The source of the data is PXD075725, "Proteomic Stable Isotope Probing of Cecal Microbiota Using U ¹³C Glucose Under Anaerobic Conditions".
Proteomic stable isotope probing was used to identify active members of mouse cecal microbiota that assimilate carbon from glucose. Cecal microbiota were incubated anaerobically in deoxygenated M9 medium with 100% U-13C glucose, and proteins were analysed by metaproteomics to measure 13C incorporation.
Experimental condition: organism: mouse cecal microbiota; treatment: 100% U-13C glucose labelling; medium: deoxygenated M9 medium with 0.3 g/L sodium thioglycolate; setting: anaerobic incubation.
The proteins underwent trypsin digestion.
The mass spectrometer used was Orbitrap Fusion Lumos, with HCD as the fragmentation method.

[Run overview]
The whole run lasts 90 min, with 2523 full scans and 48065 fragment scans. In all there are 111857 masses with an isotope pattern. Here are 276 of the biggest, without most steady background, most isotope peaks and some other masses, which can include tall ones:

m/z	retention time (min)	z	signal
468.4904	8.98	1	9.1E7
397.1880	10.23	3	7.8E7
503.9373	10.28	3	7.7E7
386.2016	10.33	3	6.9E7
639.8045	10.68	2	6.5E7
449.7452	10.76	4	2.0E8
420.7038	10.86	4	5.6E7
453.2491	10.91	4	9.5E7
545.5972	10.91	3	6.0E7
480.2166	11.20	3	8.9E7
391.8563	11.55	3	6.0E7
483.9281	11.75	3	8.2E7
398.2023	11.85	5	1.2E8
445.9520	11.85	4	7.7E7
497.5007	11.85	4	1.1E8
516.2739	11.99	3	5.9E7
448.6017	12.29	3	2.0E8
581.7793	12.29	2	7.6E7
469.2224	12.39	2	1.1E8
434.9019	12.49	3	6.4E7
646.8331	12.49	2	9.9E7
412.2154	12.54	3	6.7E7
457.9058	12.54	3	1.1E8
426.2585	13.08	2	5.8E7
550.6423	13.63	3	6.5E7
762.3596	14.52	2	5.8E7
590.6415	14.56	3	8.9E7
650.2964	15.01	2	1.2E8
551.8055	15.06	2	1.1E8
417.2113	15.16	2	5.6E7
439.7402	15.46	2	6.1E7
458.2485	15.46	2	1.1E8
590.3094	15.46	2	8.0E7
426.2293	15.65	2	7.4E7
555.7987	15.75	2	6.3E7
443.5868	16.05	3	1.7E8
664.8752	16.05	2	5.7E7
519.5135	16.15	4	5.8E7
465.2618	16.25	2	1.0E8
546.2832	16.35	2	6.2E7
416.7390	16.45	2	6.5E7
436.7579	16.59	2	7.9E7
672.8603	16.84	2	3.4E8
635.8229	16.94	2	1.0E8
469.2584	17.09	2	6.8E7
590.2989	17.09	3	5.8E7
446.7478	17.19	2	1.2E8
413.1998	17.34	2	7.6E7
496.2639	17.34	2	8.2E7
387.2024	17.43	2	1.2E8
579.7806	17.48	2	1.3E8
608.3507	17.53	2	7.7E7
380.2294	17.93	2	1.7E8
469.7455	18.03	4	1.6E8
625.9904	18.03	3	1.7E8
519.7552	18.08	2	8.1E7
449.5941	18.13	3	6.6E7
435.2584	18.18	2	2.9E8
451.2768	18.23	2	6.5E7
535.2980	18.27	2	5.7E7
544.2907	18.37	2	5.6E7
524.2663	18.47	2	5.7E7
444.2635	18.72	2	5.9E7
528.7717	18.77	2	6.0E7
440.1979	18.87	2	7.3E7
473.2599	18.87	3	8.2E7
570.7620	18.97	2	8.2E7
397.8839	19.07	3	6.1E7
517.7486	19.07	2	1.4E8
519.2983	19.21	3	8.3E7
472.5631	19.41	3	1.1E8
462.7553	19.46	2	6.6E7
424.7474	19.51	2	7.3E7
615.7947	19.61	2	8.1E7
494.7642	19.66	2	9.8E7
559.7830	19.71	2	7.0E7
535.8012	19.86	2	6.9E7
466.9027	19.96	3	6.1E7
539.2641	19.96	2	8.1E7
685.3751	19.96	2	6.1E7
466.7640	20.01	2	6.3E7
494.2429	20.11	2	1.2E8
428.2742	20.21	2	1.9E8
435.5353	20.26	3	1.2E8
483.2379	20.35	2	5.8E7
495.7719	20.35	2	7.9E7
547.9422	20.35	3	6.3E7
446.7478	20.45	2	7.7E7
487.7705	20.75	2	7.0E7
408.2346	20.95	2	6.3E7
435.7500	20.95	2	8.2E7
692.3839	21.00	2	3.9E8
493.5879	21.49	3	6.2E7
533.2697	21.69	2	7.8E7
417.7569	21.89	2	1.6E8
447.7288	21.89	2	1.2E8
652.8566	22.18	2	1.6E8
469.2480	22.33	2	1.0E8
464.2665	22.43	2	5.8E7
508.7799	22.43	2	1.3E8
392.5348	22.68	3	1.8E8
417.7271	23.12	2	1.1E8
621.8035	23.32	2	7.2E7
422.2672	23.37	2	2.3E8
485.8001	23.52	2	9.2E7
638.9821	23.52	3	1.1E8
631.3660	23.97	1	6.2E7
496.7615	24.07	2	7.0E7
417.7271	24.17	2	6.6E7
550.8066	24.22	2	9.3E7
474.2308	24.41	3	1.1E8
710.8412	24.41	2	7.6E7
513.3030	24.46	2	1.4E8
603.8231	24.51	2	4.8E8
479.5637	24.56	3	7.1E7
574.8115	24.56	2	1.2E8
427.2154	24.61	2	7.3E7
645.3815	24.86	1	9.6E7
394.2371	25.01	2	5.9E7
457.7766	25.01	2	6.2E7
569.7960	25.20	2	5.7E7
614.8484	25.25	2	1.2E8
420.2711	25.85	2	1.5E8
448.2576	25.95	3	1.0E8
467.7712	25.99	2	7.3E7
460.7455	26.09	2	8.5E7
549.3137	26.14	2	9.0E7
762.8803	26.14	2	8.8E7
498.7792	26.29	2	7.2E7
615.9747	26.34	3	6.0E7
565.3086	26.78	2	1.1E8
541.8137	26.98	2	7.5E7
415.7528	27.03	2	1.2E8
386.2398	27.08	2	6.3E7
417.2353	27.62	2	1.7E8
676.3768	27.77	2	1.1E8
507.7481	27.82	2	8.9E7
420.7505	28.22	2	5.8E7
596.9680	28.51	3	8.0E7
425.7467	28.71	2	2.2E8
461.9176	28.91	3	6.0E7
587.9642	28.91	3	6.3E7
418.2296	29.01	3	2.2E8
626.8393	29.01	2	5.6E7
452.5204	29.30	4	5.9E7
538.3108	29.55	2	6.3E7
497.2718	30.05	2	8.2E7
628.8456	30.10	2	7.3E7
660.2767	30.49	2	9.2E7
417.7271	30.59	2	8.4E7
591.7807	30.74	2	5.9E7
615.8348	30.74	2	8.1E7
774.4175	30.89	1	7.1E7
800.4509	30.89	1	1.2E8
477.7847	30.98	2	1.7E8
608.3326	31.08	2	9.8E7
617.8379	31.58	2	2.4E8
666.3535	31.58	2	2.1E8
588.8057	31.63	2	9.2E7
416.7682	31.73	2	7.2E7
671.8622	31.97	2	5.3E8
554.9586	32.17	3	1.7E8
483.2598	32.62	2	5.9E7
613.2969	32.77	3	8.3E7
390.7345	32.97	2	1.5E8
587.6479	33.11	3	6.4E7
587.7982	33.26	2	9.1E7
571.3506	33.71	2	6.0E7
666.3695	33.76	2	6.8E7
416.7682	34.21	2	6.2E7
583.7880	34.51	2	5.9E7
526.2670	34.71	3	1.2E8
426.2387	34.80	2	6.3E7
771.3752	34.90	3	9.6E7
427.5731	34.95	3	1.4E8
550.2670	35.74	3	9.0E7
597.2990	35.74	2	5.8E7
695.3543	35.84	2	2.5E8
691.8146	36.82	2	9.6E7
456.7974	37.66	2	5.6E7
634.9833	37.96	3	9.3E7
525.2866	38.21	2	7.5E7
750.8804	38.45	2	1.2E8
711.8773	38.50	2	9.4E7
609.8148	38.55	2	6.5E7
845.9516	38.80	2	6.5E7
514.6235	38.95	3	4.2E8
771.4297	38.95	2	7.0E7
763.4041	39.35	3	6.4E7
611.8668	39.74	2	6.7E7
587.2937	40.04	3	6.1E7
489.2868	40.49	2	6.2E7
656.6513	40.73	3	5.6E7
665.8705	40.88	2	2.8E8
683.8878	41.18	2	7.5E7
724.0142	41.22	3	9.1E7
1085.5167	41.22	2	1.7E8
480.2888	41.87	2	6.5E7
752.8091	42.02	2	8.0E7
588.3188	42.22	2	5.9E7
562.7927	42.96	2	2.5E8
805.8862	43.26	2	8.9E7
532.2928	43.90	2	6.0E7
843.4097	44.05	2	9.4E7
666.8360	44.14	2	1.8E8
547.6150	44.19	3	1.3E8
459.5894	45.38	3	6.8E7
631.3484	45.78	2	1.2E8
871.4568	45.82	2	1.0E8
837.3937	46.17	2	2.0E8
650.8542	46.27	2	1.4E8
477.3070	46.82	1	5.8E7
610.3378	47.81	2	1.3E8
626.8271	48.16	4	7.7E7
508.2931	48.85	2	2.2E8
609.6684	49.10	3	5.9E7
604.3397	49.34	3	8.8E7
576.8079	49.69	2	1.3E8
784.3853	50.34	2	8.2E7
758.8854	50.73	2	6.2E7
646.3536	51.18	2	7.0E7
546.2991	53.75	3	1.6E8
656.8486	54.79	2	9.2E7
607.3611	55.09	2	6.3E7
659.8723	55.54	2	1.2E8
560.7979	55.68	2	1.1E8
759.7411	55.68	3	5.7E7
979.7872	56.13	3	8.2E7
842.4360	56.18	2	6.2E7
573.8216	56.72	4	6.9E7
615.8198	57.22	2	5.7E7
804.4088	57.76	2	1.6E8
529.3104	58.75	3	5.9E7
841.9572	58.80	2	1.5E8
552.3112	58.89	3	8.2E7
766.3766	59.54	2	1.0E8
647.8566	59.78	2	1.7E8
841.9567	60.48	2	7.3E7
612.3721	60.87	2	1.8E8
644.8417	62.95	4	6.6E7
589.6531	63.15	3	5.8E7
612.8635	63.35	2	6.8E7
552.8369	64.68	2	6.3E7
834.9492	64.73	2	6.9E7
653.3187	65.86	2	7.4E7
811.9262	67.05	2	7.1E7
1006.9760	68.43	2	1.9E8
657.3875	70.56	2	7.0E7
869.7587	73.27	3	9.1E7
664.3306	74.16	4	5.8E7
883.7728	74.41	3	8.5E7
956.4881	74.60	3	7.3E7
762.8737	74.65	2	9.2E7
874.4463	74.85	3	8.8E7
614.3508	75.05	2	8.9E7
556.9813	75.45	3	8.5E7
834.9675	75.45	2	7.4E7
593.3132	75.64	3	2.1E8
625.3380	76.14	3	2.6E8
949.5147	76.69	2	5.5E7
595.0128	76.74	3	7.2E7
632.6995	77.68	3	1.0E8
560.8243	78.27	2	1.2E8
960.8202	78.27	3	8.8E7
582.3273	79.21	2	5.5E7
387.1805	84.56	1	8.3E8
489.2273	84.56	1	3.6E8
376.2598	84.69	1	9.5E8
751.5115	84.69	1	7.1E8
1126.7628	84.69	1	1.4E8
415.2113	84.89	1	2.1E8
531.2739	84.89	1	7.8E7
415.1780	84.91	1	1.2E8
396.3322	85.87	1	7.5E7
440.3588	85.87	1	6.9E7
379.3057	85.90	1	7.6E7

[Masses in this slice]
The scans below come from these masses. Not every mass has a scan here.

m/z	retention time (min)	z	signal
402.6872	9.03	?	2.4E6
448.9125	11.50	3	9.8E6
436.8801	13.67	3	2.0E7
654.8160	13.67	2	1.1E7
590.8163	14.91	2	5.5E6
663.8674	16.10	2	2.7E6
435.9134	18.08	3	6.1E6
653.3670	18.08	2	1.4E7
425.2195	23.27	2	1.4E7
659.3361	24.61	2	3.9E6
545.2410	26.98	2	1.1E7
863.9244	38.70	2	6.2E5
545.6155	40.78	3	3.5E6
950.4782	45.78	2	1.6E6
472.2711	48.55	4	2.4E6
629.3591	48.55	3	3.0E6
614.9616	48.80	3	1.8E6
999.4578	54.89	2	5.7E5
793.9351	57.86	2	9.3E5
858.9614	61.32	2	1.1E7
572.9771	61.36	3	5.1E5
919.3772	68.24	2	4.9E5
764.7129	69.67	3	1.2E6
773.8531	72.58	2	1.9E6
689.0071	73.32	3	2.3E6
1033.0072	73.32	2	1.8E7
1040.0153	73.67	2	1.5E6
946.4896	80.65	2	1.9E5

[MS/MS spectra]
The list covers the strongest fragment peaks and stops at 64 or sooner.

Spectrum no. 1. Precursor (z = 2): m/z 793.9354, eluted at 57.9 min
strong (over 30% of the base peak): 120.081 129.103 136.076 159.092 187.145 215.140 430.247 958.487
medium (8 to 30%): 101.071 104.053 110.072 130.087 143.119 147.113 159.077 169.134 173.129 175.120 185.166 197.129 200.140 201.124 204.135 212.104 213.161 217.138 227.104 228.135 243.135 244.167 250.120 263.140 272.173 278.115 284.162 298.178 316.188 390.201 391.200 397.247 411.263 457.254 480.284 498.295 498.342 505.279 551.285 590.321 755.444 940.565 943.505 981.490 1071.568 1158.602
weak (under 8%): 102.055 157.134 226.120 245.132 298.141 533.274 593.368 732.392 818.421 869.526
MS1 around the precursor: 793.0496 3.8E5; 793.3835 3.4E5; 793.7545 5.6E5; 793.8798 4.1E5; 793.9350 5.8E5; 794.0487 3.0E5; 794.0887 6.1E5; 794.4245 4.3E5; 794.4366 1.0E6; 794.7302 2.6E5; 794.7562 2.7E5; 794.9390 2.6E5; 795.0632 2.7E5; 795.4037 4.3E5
ID: TLTLSLPEAATVADGK
Certainty: firm, 99%
Labelled peaks: {"958.487": "y10", "187.145": "a2", "215.140": "b2", "129.103": "y1-H2O", "298.178": "b3-H2O", "147.113": "y1", "1158.602": "y12", "197.129": "b2-H2O", "316.188": "b3", "498.295": "b5-H2O", "590.321": "y6", "1071.568": "y11", "130.087": "y1-NH3", "204.135": "y2", "411.263": "b4-H2O", "390.201": "y4", "298.141": "int(PEA)", "102.055": "imm. E", "732.392": "y8"}

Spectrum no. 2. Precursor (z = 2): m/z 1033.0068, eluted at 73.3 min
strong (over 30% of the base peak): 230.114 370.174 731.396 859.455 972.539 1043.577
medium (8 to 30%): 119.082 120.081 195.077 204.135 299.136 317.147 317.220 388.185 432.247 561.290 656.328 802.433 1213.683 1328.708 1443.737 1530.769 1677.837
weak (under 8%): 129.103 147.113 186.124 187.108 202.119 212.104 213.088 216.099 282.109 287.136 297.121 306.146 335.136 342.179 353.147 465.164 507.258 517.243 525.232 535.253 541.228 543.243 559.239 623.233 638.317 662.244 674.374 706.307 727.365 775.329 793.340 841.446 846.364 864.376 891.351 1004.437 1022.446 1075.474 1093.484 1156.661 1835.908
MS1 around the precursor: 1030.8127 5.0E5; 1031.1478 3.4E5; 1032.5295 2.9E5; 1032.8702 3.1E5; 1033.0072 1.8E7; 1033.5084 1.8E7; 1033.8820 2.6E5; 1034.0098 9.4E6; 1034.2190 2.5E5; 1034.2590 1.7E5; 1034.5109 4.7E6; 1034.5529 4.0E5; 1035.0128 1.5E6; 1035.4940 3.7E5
ID: TQSAFSDDGLAIGAGLEDLGK
Certainty: firm, 99%
Labelled peaks: {"859.455": "y9", "230.114": "b2", "1043.577": "y11", "972.539": "y10", "731.396": "y7", "370.174": "b4-H2O", "1530.769": "y16", "299.136": "b3-H2O", "1213.683": "y13", "317.147": "b3", "204.135": "y2", "432.247": "y4", "317.220": "y3", "561.290": "y5", "802.433": "y8", "120.081": "imm. F", "388.185": "b4", "1328.708": "y14", "1443.737": "y15", "1677.837": "y17", "517.243": "b5-H2O", "306.146": "int(SAF)", "1156.661": "y12", "674.374": "y6", "535.253": "b5", "129.103": "y1-H2O", "507.258": "a5", "1075.474": "b11-H2O", "212.104": "b2-H2O", "216.099": "int(QS)", "1004.437": "b10-H2O", "147.113": "y1", "841.446": "y9-H2O", "1093.484": "b11", "465.164": "int(FSDD)", "186.124": "y2-H2O", "1835.908": "y19", "1022.446": "b10", "202.119": "a2", "891.351": "b9-H2O", "187.108": "y2-NH3", "213.088": "b2-NH3", "287.136": "int(QSA)"}

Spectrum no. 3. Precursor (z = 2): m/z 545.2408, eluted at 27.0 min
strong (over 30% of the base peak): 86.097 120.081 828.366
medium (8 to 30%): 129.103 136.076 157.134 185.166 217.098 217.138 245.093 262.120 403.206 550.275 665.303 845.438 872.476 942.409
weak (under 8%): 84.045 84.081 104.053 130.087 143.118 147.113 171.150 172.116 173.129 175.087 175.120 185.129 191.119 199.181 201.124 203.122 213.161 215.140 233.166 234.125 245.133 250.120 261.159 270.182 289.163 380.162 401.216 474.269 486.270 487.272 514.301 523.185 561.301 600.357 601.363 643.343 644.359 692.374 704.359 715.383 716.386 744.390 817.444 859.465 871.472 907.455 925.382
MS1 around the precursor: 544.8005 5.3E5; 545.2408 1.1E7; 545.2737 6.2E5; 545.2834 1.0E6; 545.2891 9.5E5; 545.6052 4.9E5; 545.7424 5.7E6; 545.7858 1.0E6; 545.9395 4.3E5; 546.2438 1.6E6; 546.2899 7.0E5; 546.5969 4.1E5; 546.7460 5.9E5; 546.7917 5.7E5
ID: FNYDFNNR
Certainty: firm, 99%
Labelled peaks: {"120.081": "imm. F", "828.366": "y6", "550.275": "y4", "262.120": "b2", "665.303": "y5", "136.076": "imm. Y", "245.093": "b2-NH3", "403.206": "y3", "942.409": "y7", "175.120": "y1", "234.125": "a2", "925.382": "y7-NH3", "289.163": "y2", "523.185": "b4-NH3"}

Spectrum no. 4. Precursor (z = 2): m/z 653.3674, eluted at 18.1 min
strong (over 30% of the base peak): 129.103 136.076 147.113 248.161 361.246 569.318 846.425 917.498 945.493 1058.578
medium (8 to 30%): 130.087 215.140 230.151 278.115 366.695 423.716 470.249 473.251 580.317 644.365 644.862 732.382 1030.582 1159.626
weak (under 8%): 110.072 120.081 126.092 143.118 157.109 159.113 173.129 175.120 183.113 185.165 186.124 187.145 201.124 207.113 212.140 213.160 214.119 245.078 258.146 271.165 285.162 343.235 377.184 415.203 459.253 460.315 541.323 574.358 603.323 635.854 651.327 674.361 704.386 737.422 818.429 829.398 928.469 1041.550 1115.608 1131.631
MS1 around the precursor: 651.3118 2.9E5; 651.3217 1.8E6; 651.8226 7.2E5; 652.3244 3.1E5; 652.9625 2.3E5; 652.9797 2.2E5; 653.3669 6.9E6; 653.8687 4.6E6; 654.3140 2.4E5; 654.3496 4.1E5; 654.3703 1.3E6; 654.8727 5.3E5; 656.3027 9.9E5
ID: RAQNVYNVLTK
Certainty: firm, 99%
Labelled peaks: {"248.161": "y2", "846.425": "b7", "945.493": "b8", "129.103": "y1-H2O", "147.113": "y1", "569.318": "b5", "1058.578": "b9", "917.498": "a8", "361.246": "y3", "136.076": "imm. Y", "644.862": "precursor-NH3++", "130.087": "y1-NH3", "473.251": "b8++", "423.716": "b7++", "732.382": "b6", "230.151": "y2-H2O", "278.115": "int(YN)", "1030.582": "a9", "644.365": "precursor-H2O++", "366.695": "b6++", "1159.626": "b10", "580.317": "b10++", "215.140": "int(LT)", "470.249": "b4", "186.124": "int(NV-CO)", "460.315": "y4", "185.165": "int(VL-CO)", "415.203": "b7-NH3++", "285.162": "b5++", "928.469": "b8-NH3", "187.145": "int(LT-CO)", "541.323": "a5", "1131.631": "a10", "343.235": "y3-H2O", "829.398": "b7-NH3", "574.358": "y5", "377.184": "int(NVY)", "737.422": "y6", "213.160": "int(VL)", "704.386": "a6", "818.429": "a7", "214.119": "int(NV)", "1041.550": "b9-NH3"}

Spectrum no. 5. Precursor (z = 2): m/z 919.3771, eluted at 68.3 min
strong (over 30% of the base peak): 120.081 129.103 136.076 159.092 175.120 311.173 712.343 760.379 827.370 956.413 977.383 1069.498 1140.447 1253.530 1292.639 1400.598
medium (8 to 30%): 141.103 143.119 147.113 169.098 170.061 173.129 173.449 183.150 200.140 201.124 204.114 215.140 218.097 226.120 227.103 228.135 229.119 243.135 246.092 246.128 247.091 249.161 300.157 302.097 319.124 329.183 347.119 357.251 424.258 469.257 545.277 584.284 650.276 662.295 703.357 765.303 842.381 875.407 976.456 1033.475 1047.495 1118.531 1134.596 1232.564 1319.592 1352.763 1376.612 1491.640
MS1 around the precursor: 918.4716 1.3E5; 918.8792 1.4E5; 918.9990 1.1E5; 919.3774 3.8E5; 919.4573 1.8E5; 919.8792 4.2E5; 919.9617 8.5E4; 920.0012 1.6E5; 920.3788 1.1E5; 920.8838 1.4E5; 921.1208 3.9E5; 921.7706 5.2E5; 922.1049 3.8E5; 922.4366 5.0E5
ID: WC[+57.0215]DGSYLEDQDFFR
Certainty: firm, 99%
Labelled peaks: {"159.092": "imm. W", "956.413": "y7", "136.076": "imm. Y", "1069.498": "y8", "175.120": "y1", "120.081": "imm. F", "712.343": "y5", "827.370": "y6", "1491.640": "y12", "1232.564": "y9", "469.257": "y3", "1376.612": "y11", "319.124": "a2", "347.119": "b2", "1319.592": "y10", "584.284": "y4"}

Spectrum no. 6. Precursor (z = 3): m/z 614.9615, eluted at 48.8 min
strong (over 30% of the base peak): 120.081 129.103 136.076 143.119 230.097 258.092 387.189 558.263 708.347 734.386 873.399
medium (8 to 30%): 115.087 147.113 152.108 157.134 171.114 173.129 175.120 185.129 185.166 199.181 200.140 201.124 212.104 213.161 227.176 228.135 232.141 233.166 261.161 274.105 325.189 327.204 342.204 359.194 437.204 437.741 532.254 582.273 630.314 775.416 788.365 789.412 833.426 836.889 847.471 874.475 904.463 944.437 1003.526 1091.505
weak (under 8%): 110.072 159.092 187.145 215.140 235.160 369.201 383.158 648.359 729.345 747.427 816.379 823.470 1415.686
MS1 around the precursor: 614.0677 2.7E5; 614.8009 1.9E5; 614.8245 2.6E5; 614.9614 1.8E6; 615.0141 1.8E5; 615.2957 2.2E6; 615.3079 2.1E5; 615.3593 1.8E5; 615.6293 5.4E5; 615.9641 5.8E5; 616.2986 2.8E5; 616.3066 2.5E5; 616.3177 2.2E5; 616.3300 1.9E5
ID: GLPC[+57.0215]PNIFAGGENFHGR
Certainty: firm, 99%
Labelled peaks: {"708.347": "y13++", "120.081": "imm. F", "143.119": "a2", "558.263": "y15+++", "873.399": "y8", "944.437": "y9", "582.273": "int(PC[+57.0215]PNI)", "1091.505": "y10", "836.889": "y15++", "325.189": "int(PNI)", "171.114": "b2", "175.120": "y1", "232.141": "y2", "788.365": "y14++", "630.314": "y5", "437.204": "y8++", "1415.686": "y13", "729.345": "int(PC[+57.0215]PNIF)", "816.379": "y7", "369.201": "y3", "110.072": "imm. H"}

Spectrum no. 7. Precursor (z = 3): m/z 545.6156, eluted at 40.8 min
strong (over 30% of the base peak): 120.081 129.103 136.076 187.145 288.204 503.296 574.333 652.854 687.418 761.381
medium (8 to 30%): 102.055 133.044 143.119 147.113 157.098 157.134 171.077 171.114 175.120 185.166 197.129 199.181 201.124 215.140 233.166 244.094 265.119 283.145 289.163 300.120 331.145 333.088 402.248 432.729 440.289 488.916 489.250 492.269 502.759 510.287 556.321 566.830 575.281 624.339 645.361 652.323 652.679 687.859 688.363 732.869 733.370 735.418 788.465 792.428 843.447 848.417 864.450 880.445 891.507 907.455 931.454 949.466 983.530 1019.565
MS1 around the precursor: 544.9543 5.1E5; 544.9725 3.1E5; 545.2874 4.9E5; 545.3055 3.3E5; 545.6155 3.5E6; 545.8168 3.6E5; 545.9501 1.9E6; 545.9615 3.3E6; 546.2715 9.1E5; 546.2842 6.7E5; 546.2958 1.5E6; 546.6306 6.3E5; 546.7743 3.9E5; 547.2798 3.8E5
ID: IGC[+57.0215]GDIGAGVGFKDIR
Certainty: firm, 99%
Labelled peaks: {"288.204": "y2", "761.381": "y15++", "120.081": "imm. F", "652.854": "y13++", "175.120": "y1", "1019.565": "y10", "143.119": "a2", "733.370": "y14++ isotope", "732.869": "y14++", "171.114": "b2", "510.287": "y10++", "735.418": "y6", "133.044": "imm. C(cam)", "566.830": "y11++", "489.250": "y14+++ isotope", "891.507": "y8", "333.088": "int(C[+57.0215]GD)", "488.916": "y14+++", "331.145": "b3", "624.339": "y12++"}

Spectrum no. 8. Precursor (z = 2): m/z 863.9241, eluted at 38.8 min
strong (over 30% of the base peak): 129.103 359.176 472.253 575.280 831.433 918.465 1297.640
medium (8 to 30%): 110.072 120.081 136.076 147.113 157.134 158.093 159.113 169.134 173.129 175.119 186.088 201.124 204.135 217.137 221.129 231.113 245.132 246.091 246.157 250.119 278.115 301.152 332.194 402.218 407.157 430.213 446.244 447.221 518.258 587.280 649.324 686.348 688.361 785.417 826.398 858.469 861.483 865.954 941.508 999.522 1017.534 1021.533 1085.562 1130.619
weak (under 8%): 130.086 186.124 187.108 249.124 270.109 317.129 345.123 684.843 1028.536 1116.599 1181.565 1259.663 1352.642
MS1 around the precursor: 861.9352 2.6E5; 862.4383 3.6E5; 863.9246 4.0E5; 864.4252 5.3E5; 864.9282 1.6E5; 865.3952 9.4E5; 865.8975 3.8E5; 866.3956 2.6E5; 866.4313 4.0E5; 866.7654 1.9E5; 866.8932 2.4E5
ID: no confident match

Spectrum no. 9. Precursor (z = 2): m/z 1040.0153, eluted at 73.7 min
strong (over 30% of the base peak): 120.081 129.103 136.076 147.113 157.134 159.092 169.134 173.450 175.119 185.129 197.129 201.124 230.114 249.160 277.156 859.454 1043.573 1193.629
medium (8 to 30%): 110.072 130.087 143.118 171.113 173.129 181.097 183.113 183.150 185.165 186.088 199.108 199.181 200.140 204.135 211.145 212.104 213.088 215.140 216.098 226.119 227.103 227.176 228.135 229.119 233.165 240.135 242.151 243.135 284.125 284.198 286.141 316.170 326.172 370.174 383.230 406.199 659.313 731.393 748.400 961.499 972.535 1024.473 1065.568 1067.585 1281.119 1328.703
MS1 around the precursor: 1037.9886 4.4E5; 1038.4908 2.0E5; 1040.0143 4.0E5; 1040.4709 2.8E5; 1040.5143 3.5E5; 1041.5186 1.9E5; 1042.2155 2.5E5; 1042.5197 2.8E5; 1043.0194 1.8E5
ID: unknown

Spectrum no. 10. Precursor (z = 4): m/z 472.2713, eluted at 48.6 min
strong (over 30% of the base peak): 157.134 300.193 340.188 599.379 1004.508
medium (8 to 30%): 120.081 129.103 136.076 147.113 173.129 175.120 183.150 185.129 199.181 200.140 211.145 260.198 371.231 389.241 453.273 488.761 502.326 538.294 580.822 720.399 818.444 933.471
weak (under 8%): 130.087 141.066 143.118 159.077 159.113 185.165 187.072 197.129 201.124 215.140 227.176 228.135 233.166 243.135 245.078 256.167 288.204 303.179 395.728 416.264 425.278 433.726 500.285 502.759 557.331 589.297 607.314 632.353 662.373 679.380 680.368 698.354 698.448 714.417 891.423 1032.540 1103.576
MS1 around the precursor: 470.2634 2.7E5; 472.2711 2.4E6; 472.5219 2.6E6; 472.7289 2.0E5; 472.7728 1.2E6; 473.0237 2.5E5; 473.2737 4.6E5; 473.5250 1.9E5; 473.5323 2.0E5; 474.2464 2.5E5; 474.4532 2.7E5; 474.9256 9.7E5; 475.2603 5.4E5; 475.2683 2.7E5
ID: no peptide assigned

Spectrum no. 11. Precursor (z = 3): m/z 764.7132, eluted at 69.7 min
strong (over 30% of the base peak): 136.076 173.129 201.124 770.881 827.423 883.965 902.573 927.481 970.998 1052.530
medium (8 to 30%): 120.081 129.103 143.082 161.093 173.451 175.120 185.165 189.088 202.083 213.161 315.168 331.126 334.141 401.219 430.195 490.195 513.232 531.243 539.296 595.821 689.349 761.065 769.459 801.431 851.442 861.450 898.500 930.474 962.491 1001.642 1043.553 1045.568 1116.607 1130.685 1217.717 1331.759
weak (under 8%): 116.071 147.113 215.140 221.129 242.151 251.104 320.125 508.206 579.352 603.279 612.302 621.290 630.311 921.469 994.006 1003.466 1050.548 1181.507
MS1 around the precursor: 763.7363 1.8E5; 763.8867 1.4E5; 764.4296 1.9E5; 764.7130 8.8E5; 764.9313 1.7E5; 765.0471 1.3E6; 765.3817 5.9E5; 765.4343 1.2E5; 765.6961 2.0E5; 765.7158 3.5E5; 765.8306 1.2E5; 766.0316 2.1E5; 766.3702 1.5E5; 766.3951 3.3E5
ID: STYSSIIYNADNSIRGEVFR
Certainty: good, 90%
Labelled peaks: {"827.423": "y14++", "770.881": "y13++", "136.076": "imm. Y", "173.129": "int(SI-CO)", "970.998": "y17++", "927.481": "y16++", "883.965": "y15++", "1052.530": "y18++", "201.124": "int(SI)", "689.349": "y12++", "334.141": "b3-H2O", "120.081": "imm. F", "539.296": "y9++", "202.083": "int(NS)", "315.168": "int(NSI)", "189.088": "b2", "430.195": "int(DNSI)", "161.093": "a2", "962.491": "y17-NH3++", "175.120": "y1", "621.290": "b6-H2O", "508.206": "b5-H2O", "251.104": "int(YS)"}

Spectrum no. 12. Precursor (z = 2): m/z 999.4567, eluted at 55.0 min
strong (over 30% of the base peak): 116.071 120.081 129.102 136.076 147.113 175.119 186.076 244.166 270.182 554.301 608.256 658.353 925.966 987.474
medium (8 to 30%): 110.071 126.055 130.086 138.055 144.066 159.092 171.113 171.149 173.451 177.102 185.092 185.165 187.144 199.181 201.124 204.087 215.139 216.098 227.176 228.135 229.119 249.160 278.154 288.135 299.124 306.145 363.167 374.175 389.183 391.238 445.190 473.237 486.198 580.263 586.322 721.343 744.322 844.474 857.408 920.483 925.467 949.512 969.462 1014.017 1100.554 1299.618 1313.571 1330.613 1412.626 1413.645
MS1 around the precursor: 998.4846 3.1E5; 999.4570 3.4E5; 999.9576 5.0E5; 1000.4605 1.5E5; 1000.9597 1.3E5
ID: GFTTNFDDLGTQDINDPK
Certainty: good, 90%
Labelled peaks: {"244.166": "y2", "129.102": "y1-H2O", "987.474": "y9", "147.113": "y1", "120.081": "imm. F", "177.102": "a2", "1330.613": "y12", "1100.554": "y10", "473.237": "y4", "278.154": "a3", "586.322": "y5", "389.183": "b4-H2O", "130.086": "y1-NH3", "969.462": "y9-H2O", "288.135": "b3-H2O", "363.167": "int(TNF)", "306.145": "b3"}

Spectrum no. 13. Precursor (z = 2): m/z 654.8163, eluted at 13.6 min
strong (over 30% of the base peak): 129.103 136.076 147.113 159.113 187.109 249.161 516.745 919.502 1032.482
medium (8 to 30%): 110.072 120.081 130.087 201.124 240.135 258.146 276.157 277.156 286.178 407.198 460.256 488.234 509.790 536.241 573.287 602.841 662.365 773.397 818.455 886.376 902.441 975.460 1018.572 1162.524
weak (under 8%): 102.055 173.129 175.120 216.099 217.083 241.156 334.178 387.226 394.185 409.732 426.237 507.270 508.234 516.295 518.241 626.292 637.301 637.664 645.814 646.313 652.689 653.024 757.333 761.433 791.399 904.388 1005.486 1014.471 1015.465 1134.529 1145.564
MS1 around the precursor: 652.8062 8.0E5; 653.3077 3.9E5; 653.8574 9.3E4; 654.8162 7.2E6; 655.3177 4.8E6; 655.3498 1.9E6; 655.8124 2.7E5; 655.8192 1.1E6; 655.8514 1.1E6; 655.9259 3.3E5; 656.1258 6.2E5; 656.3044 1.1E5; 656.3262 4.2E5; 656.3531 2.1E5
ID: YLGPARDEMEK
Certainty: firm, 99%
Labelled peaks: {"249.161": "a2", "136.076": "imm. Y", "1032.482": "y9", "147.113": "y1", "516.745": "y9++", "129.103": "y1-H2O", "130.087": "y1-NH3", "277.156": "b2", "573.287": "y10++", "258.146": "y2-H2O", "1162.524": "b10", "276.157": "y2", "902.441": "b8", "773.397": "b7", "488.234": "y8++", "975.460": "y8", "407.198": "y3", "536.241": "y4", "1015.465": "b9-H2O", "1014.471": "y9-H2O", "1134.529": "a10", "646.313": "precursor-H2O++ isotope", "334.178": "b3", "102.055": "imm. E", "1145.564": "y10", "645.814": "precursor-H2O++", "508.234": "b9-H2O++"}

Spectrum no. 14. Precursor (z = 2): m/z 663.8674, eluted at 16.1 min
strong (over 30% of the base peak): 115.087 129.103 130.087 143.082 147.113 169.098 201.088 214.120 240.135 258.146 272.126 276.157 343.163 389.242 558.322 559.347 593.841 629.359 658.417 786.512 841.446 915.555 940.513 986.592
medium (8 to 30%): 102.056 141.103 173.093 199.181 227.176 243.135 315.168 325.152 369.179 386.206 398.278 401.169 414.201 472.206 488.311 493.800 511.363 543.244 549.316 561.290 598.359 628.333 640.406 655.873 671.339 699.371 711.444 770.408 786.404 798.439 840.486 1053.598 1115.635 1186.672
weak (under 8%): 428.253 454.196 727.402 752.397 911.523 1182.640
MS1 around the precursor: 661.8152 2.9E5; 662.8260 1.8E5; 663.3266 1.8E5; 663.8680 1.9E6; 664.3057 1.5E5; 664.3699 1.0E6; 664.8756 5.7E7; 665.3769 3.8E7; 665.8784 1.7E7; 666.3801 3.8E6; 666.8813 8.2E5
ID: ILVSQPQPTSEK
Certainty: fair, 80%
Labelled peaks: {"147.113": "y1", "258.146": "y2-H2O", "276.157": "y2", "129.103": "y1-H2O", "130.087": "y1-NH3", "227.176": "b2", "199.181": "a2", "102.056": "imm. E", "786.404": "y7", "671.339": "y6-H2O", "561.290": "y5"}

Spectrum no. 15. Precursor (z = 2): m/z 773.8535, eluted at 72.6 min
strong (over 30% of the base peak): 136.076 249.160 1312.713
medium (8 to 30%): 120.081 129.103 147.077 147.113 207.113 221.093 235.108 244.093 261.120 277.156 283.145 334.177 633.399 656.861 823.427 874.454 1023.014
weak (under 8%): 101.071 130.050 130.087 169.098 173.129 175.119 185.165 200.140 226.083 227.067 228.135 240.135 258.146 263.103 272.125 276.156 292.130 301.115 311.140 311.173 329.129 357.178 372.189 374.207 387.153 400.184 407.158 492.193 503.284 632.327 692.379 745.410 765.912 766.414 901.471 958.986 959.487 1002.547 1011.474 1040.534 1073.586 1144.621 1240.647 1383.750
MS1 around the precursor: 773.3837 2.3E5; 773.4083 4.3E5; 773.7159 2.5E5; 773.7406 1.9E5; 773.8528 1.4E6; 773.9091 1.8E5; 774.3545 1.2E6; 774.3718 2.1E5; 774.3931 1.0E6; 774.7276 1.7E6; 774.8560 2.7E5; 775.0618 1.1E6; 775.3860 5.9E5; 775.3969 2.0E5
ID: unidentified

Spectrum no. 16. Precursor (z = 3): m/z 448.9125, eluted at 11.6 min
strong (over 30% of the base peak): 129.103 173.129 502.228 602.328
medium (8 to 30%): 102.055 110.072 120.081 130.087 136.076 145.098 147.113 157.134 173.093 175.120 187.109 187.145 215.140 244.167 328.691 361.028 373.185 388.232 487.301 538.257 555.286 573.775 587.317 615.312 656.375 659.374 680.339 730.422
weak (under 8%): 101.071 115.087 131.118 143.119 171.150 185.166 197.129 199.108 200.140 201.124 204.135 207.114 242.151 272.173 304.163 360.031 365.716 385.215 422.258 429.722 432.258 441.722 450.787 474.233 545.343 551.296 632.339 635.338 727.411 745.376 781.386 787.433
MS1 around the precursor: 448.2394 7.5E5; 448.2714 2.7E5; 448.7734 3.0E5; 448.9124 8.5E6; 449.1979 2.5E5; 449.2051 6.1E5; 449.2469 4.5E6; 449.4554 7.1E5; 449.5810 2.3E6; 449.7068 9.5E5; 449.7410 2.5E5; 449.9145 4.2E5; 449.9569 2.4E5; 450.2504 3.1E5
ID: RTDELKDVNVR
Certainty: firm, 99%
Labelled peaks: {"602.328": "y5", "502.228": "b4", "175.120": "y1", "615.312": "b5", "373.185": "b3", "487.301": "y4", "388.232": "y3", "730.422": "y6", "587.317": "a5", "102.055": "imm. E", "365.716": "y6++", "429.722": "b7++", "474.233": "a4", "422.258": "y7++"}

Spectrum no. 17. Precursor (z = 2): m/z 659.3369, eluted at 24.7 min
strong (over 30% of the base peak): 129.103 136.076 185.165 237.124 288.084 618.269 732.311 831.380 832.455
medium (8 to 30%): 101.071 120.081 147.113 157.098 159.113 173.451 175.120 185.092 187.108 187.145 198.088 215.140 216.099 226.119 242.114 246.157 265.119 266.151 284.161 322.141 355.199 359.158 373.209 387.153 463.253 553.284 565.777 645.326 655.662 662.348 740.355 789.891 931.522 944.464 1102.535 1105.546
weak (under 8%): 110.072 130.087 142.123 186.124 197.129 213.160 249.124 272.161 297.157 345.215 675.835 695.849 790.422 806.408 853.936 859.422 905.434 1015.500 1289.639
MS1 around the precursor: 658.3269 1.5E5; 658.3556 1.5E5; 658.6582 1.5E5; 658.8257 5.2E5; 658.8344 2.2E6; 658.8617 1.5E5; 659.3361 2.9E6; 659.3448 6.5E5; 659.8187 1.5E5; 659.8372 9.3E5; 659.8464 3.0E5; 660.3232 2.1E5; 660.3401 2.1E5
ID: DGDVVGLAQTGTGK
Certainty: good, 90%
Labelled peaks: {"288.084": "b3", "129.103": "y1-H2O", "832.455": "y9", "931.522": "y10", "387.153": "b4", "147.113": "y1", "662.348": "y7", "359.158": "a4", "645.326": "y7-NH3", "101.071": "imm. Q", "187.108": "y2-NH3", "463.253": "y5", "130.087": "y1-NH3", "186.124": "y2-H2O"}

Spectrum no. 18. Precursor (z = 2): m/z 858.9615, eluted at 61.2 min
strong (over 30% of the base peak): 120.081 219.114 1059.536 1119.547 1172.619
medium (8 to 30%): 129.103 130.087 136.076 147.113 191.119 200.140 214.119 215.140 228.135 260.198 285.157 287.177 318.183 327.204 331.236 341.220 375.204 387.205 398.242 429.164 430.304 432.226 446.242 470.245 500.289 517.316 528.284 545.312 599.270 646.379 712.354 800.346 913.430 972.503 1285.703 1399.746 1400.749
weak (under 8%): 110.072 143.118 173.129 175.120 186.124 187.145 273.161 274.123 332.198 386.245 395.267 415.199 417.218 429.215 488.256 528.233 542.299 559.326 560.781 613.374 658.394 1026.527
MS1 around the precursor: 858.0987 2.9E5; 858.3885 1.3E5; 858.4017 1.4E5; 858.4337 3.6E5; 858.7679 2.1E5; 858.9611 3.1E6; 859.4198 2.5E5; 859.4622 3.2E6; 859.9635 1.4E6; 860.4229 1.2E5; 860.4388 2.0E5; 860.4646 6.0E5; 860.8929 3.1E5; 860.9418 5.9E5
ID: FAVNLISNPDTDVAIK
Certainty: firm, 99%
Labelled peaks: {"1059.536": "y10", "1172.619": "y11", "219.114": "b2", "120.081": "imm. F", "545.312": "b5", "191.119": "a2", "972.503": "y9", "214.119": "int(VN)", "200.140": "int(NL-CO)", "228.135": "int(NL)", "331.236": "y3", "432.226": "b4", "147.113": "y1", "517.316": "a5", "327.204": "int(VNL)", "430.304": "y4", "129.103": "y1-H2O", "285.157": "int(AVN)", "341.220": "int(NLI)", "398.242": "int(AVNL)", "528.284": "b5-NH3", "599.270": "int(PDTDVA)", "646.379": "y6", "318.183": "b3", "429.164": "int(PDTD)", "1285.703": "y12", "260.198": "y2", "1400.749": "y13 isotope", "1399.746": "y13", "130.087": "y1-NH3", "528.233": "int(PDTDV)", "415.199": "b4-NH3", "658.394": "b6", "186.124": "int(VN-CO)"}

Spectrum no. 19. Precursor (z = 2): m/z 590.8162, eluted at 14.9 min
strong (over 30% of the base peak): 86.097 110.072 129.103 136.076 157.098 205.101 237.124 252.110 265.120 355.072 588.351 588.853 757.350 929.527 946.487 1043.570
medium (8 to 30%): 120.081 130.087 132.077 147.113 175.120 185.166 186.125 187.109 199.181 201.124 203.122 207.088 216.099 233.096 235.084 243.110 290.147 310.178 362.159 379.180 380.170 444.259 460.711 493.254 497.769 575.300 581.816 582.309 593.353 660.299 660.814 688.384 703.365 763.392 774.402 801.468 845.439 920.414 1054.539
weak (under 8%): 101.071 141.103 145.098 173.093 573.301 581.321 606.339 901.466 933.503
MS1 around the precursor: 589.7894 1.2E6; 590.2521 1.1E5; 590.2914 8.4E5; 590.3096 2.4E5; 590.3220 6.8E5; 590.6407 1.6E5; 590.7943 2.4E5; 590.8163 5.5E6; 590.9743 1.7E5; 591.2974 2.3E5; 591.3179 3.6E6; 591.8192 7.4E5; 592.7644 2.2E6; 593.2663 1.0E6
ID: HNQLLMTRPA
Certainty: firm, 99%
Labelled peaks: {"110.072": "imm. H", "252.110": "b2", "929.527": "y8", "86.097": "imm. L/I", "1043.570": "y9", "582.309": "precursor-NH3++", "688.384": "y6", "801.468": "y7", "575.300": "y5", "497.769": "b8++", "581.816": "precursor-H2O++", "187.109": "y2", "362.159": "b3-H2O", "380.170": "b3", "493.254": "b4", "444.259": "y4", "235.084": "b2-NH3", "606.339": "b5", "101.071": "imm. Q"}

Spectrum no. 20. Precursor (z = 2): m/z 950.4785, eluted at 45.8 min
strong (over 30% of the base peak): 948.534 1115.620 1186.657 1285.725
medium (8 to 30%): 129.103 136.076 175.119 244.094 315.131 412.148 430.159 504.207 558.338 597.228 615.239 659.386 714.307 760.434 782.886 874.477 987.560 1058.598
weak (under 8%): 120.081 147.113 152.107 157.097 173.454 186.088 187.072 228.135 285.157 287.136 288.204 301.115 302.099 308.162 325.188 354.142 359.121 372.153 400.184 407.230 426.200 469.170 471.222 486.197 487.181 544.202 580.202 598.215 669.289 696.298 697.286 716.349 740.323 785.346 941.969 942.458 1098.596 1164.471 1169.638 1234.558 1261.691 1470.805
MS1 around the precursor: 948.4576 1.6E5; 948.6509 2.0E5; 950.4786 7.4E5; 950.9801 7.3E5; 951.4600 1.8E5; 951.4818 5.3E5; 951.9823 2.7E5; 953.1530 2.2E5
ID: AGDADGQVAGALNTTGNVLR
Certainty: firm, 99%
Labelled peaks: {"1186.657": "y12", "1115.620": "y11", "1285.725": "y13", "874.477": "y8", "987.560": "y9", "244.094": "b3", "615.239": "b7", "430.159": "b5", "175.119": "y1", "714.307": "b8", "1058.598": "y10", "659.386": "y6", "760.434": "y7", "558.338": "y5", "315.131": "b4", "412.148": "b5-H2O", "597.228": "b7-H2O", "469.170": "b6-H2O", "1470.805": "y15", "696.298": "b8-H2O", "301.115": "int(DGQ)", "288.204": "y2", "598.215": "b7-NH3", "372.153": "int(ADGQ)", "186.088": "int(GQ)", "287.136": "a4", "487.181": "b6", "1169.638": "y12-NH3", "697.286": "b8-NH3", "359.121": "int(GDAD)", "285.157": "int(GQV)", "785.346": "b9", "941.969": "precursor-NH3++", "228.135": "int(QV)", "1098.596": "y11-NH3", "187.072": "int(DA)", "302.099": "int(DAD)", "400.184": "int(DGQV)"}

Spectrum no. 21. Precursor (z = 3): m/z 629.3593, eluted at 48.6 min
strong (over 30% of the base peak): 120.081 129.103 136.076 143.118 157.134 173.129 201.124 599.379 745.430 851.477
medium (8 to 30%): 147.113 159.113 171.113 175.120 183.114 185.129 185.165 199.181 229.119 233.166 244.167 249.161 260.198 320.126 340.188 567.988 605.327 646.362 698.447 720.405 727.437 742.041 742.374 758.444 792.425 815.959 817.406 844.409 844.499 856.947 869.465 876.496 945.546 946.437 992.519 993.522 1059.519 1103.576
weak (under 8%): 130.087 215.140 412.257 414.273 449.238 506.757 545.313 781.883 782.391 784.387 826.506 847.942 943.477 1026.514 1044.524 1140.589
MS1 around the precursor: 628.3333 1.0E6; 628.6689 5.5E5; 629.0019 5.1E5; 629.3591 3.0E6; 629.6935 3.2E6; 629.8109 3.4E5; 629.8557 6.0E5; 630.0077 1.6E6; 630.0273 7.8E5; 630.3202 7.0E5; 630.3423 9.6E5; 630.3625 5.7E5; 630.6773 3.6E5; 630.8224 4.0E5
ID: no peptide assigned

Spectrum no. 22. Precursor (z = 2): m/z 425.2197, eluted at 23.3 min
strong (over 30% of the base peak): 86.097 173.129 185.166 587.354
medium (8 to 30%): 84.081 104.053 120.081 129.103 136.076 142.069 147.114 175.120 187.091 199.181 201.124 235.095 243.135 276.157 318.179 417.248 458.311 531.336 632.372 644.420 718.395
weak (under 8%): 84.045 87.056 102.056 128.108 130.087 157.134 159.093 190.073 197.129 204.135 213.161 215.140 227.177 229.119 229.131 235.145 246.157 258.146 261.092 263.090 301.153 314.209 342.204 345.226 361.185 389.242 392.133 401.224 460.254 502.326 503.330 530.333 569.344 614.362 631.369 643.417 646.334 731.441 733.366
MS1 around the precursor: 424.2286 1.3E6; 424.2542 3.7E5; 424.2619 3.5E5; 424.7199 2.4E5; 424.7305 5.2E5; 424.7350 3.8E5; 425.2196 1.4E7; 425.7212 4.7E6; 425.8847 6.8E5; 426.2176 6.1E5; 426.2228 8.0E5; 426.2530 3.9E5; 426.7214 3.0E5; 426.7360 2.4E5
ID: MMELVAR
Certainty: firm, 99%
Labelled peaks: {"86.097": "imm. L/I", "587.354": "y5", "104.053": "imm. M", "235.095": "a2", "718.395": "y6", "458.311": "y4", "175.120": "y1", "345.226": "y3", "263.090": "b2", "246.157": "y2", "342.204": "int(ELV)", "84.045": "imm. E-H2O", "569.344": "y5-H2O", "229.131": "y2-NH3", "392.133": "b3", "102.056": "imm. E"}

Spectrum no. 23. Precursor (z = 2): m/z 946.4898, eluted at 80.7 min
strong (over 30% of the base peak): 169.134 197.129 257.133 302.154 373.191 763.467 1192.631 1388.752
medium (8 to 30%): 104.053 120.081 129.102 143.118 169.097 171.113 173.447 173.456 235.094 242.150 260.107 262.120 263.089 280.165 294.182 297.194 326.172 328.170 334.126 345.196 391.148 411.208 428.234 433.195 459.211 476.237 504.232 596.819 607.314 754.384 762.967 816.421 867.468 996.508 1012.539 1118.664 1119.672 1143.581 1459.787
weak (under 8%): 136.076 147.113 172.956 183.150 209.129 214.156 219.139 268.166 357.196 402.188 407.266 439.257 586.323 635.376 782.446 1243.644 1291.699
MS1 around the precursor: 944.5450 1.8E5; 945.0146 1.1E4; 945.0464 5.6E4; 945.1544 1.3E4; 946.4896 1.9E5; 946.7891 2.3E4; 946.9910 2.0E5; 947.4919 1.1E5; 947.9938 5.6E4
ID: GIMMAPVPVELFTEMVK
Certainty: firm, 99%
Labelled peaks: {"1388.752": "y12", "1192.631": "y10", "302.154": "b3", "169.134": "int(PV-CO)", "197.129": "int(PV)", "476.237": "a5", "104.053": "imm. M", "143.118": "a2", "596.819": "y10++", "1459.787": "y13", "263.089": "int(MM)", "996.508": "y8", "171.113": "b2", "326.172": "int(PVE)", "504.232": "b5", "235.094": "int(MM-CO)", "607.314": "y5", "334.126": "int(MMA)", "120.081": "imm. F", "754.384": "y6", "433.195": "b4", "129.102": "y1-H2O", "867.468": "y7", "294.182": "int(PVP)", "169.097": "int(AP)", "1291.699": "y11", "147.113": "y1", "635.376": "int(PVPVEL)", "586.323": "int(PVELF)", "439.257": "int(PVEL)", "268.166": "int(APV)"}

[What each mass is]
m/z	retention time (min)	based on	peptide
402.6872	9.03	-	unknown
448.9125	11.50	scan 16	RTDELKDVNVR
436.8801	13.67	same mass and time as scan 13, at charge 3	YLGPARDEMEK
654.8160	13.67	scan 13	YLGPARDEMEK
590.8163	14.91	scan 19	HNQLLMTRPA
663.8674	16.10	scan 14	ILVSQPQPTSEK (uncertain)
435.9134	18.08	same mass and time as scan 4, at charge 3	RAQNVYNVLTK
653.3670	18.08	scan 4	RAQNVYNVLTK
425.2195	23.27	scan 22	MMELVAR
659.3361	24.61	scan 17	DGDVVGLAQTGTGK
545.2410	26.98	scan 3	FNYDFNNR
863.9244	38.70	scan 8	unknown
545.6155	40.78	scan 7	IGC[+57.0215]GDIGAGVGFKDIR
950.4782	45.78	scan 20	AGDADGQVAGALNTTGNVLR
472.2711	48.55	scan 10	unknown
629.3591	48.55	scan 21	unknown
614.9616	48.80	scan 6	GLPC[+57.0215]PNIFAGGENFHGR
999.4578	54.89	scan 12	GFTTNFDDLGTQDINDPK
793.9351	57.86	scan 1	TLTLSLPEAATVADGK
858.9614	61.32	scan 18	FAVNLISNPDTDVAIK
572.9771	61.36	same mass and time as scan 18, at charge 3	FAVNLISNPDTDVAIK
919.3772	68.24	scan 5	WC[+57.0215]DGSYLEDQDFFR
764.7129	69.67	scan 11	STYSSIIYNADNSIRGEVFR
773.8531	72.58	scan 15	unknown
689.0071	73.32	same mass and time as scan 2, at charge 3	TQSAFSDDGLAIGAGLEDLGK
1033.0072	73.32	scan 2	TQSAFSDDGLAIGAGLEDLGK
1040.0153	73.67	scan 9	unknown
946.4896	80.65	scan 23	GIMMAPVPVELFTEMVK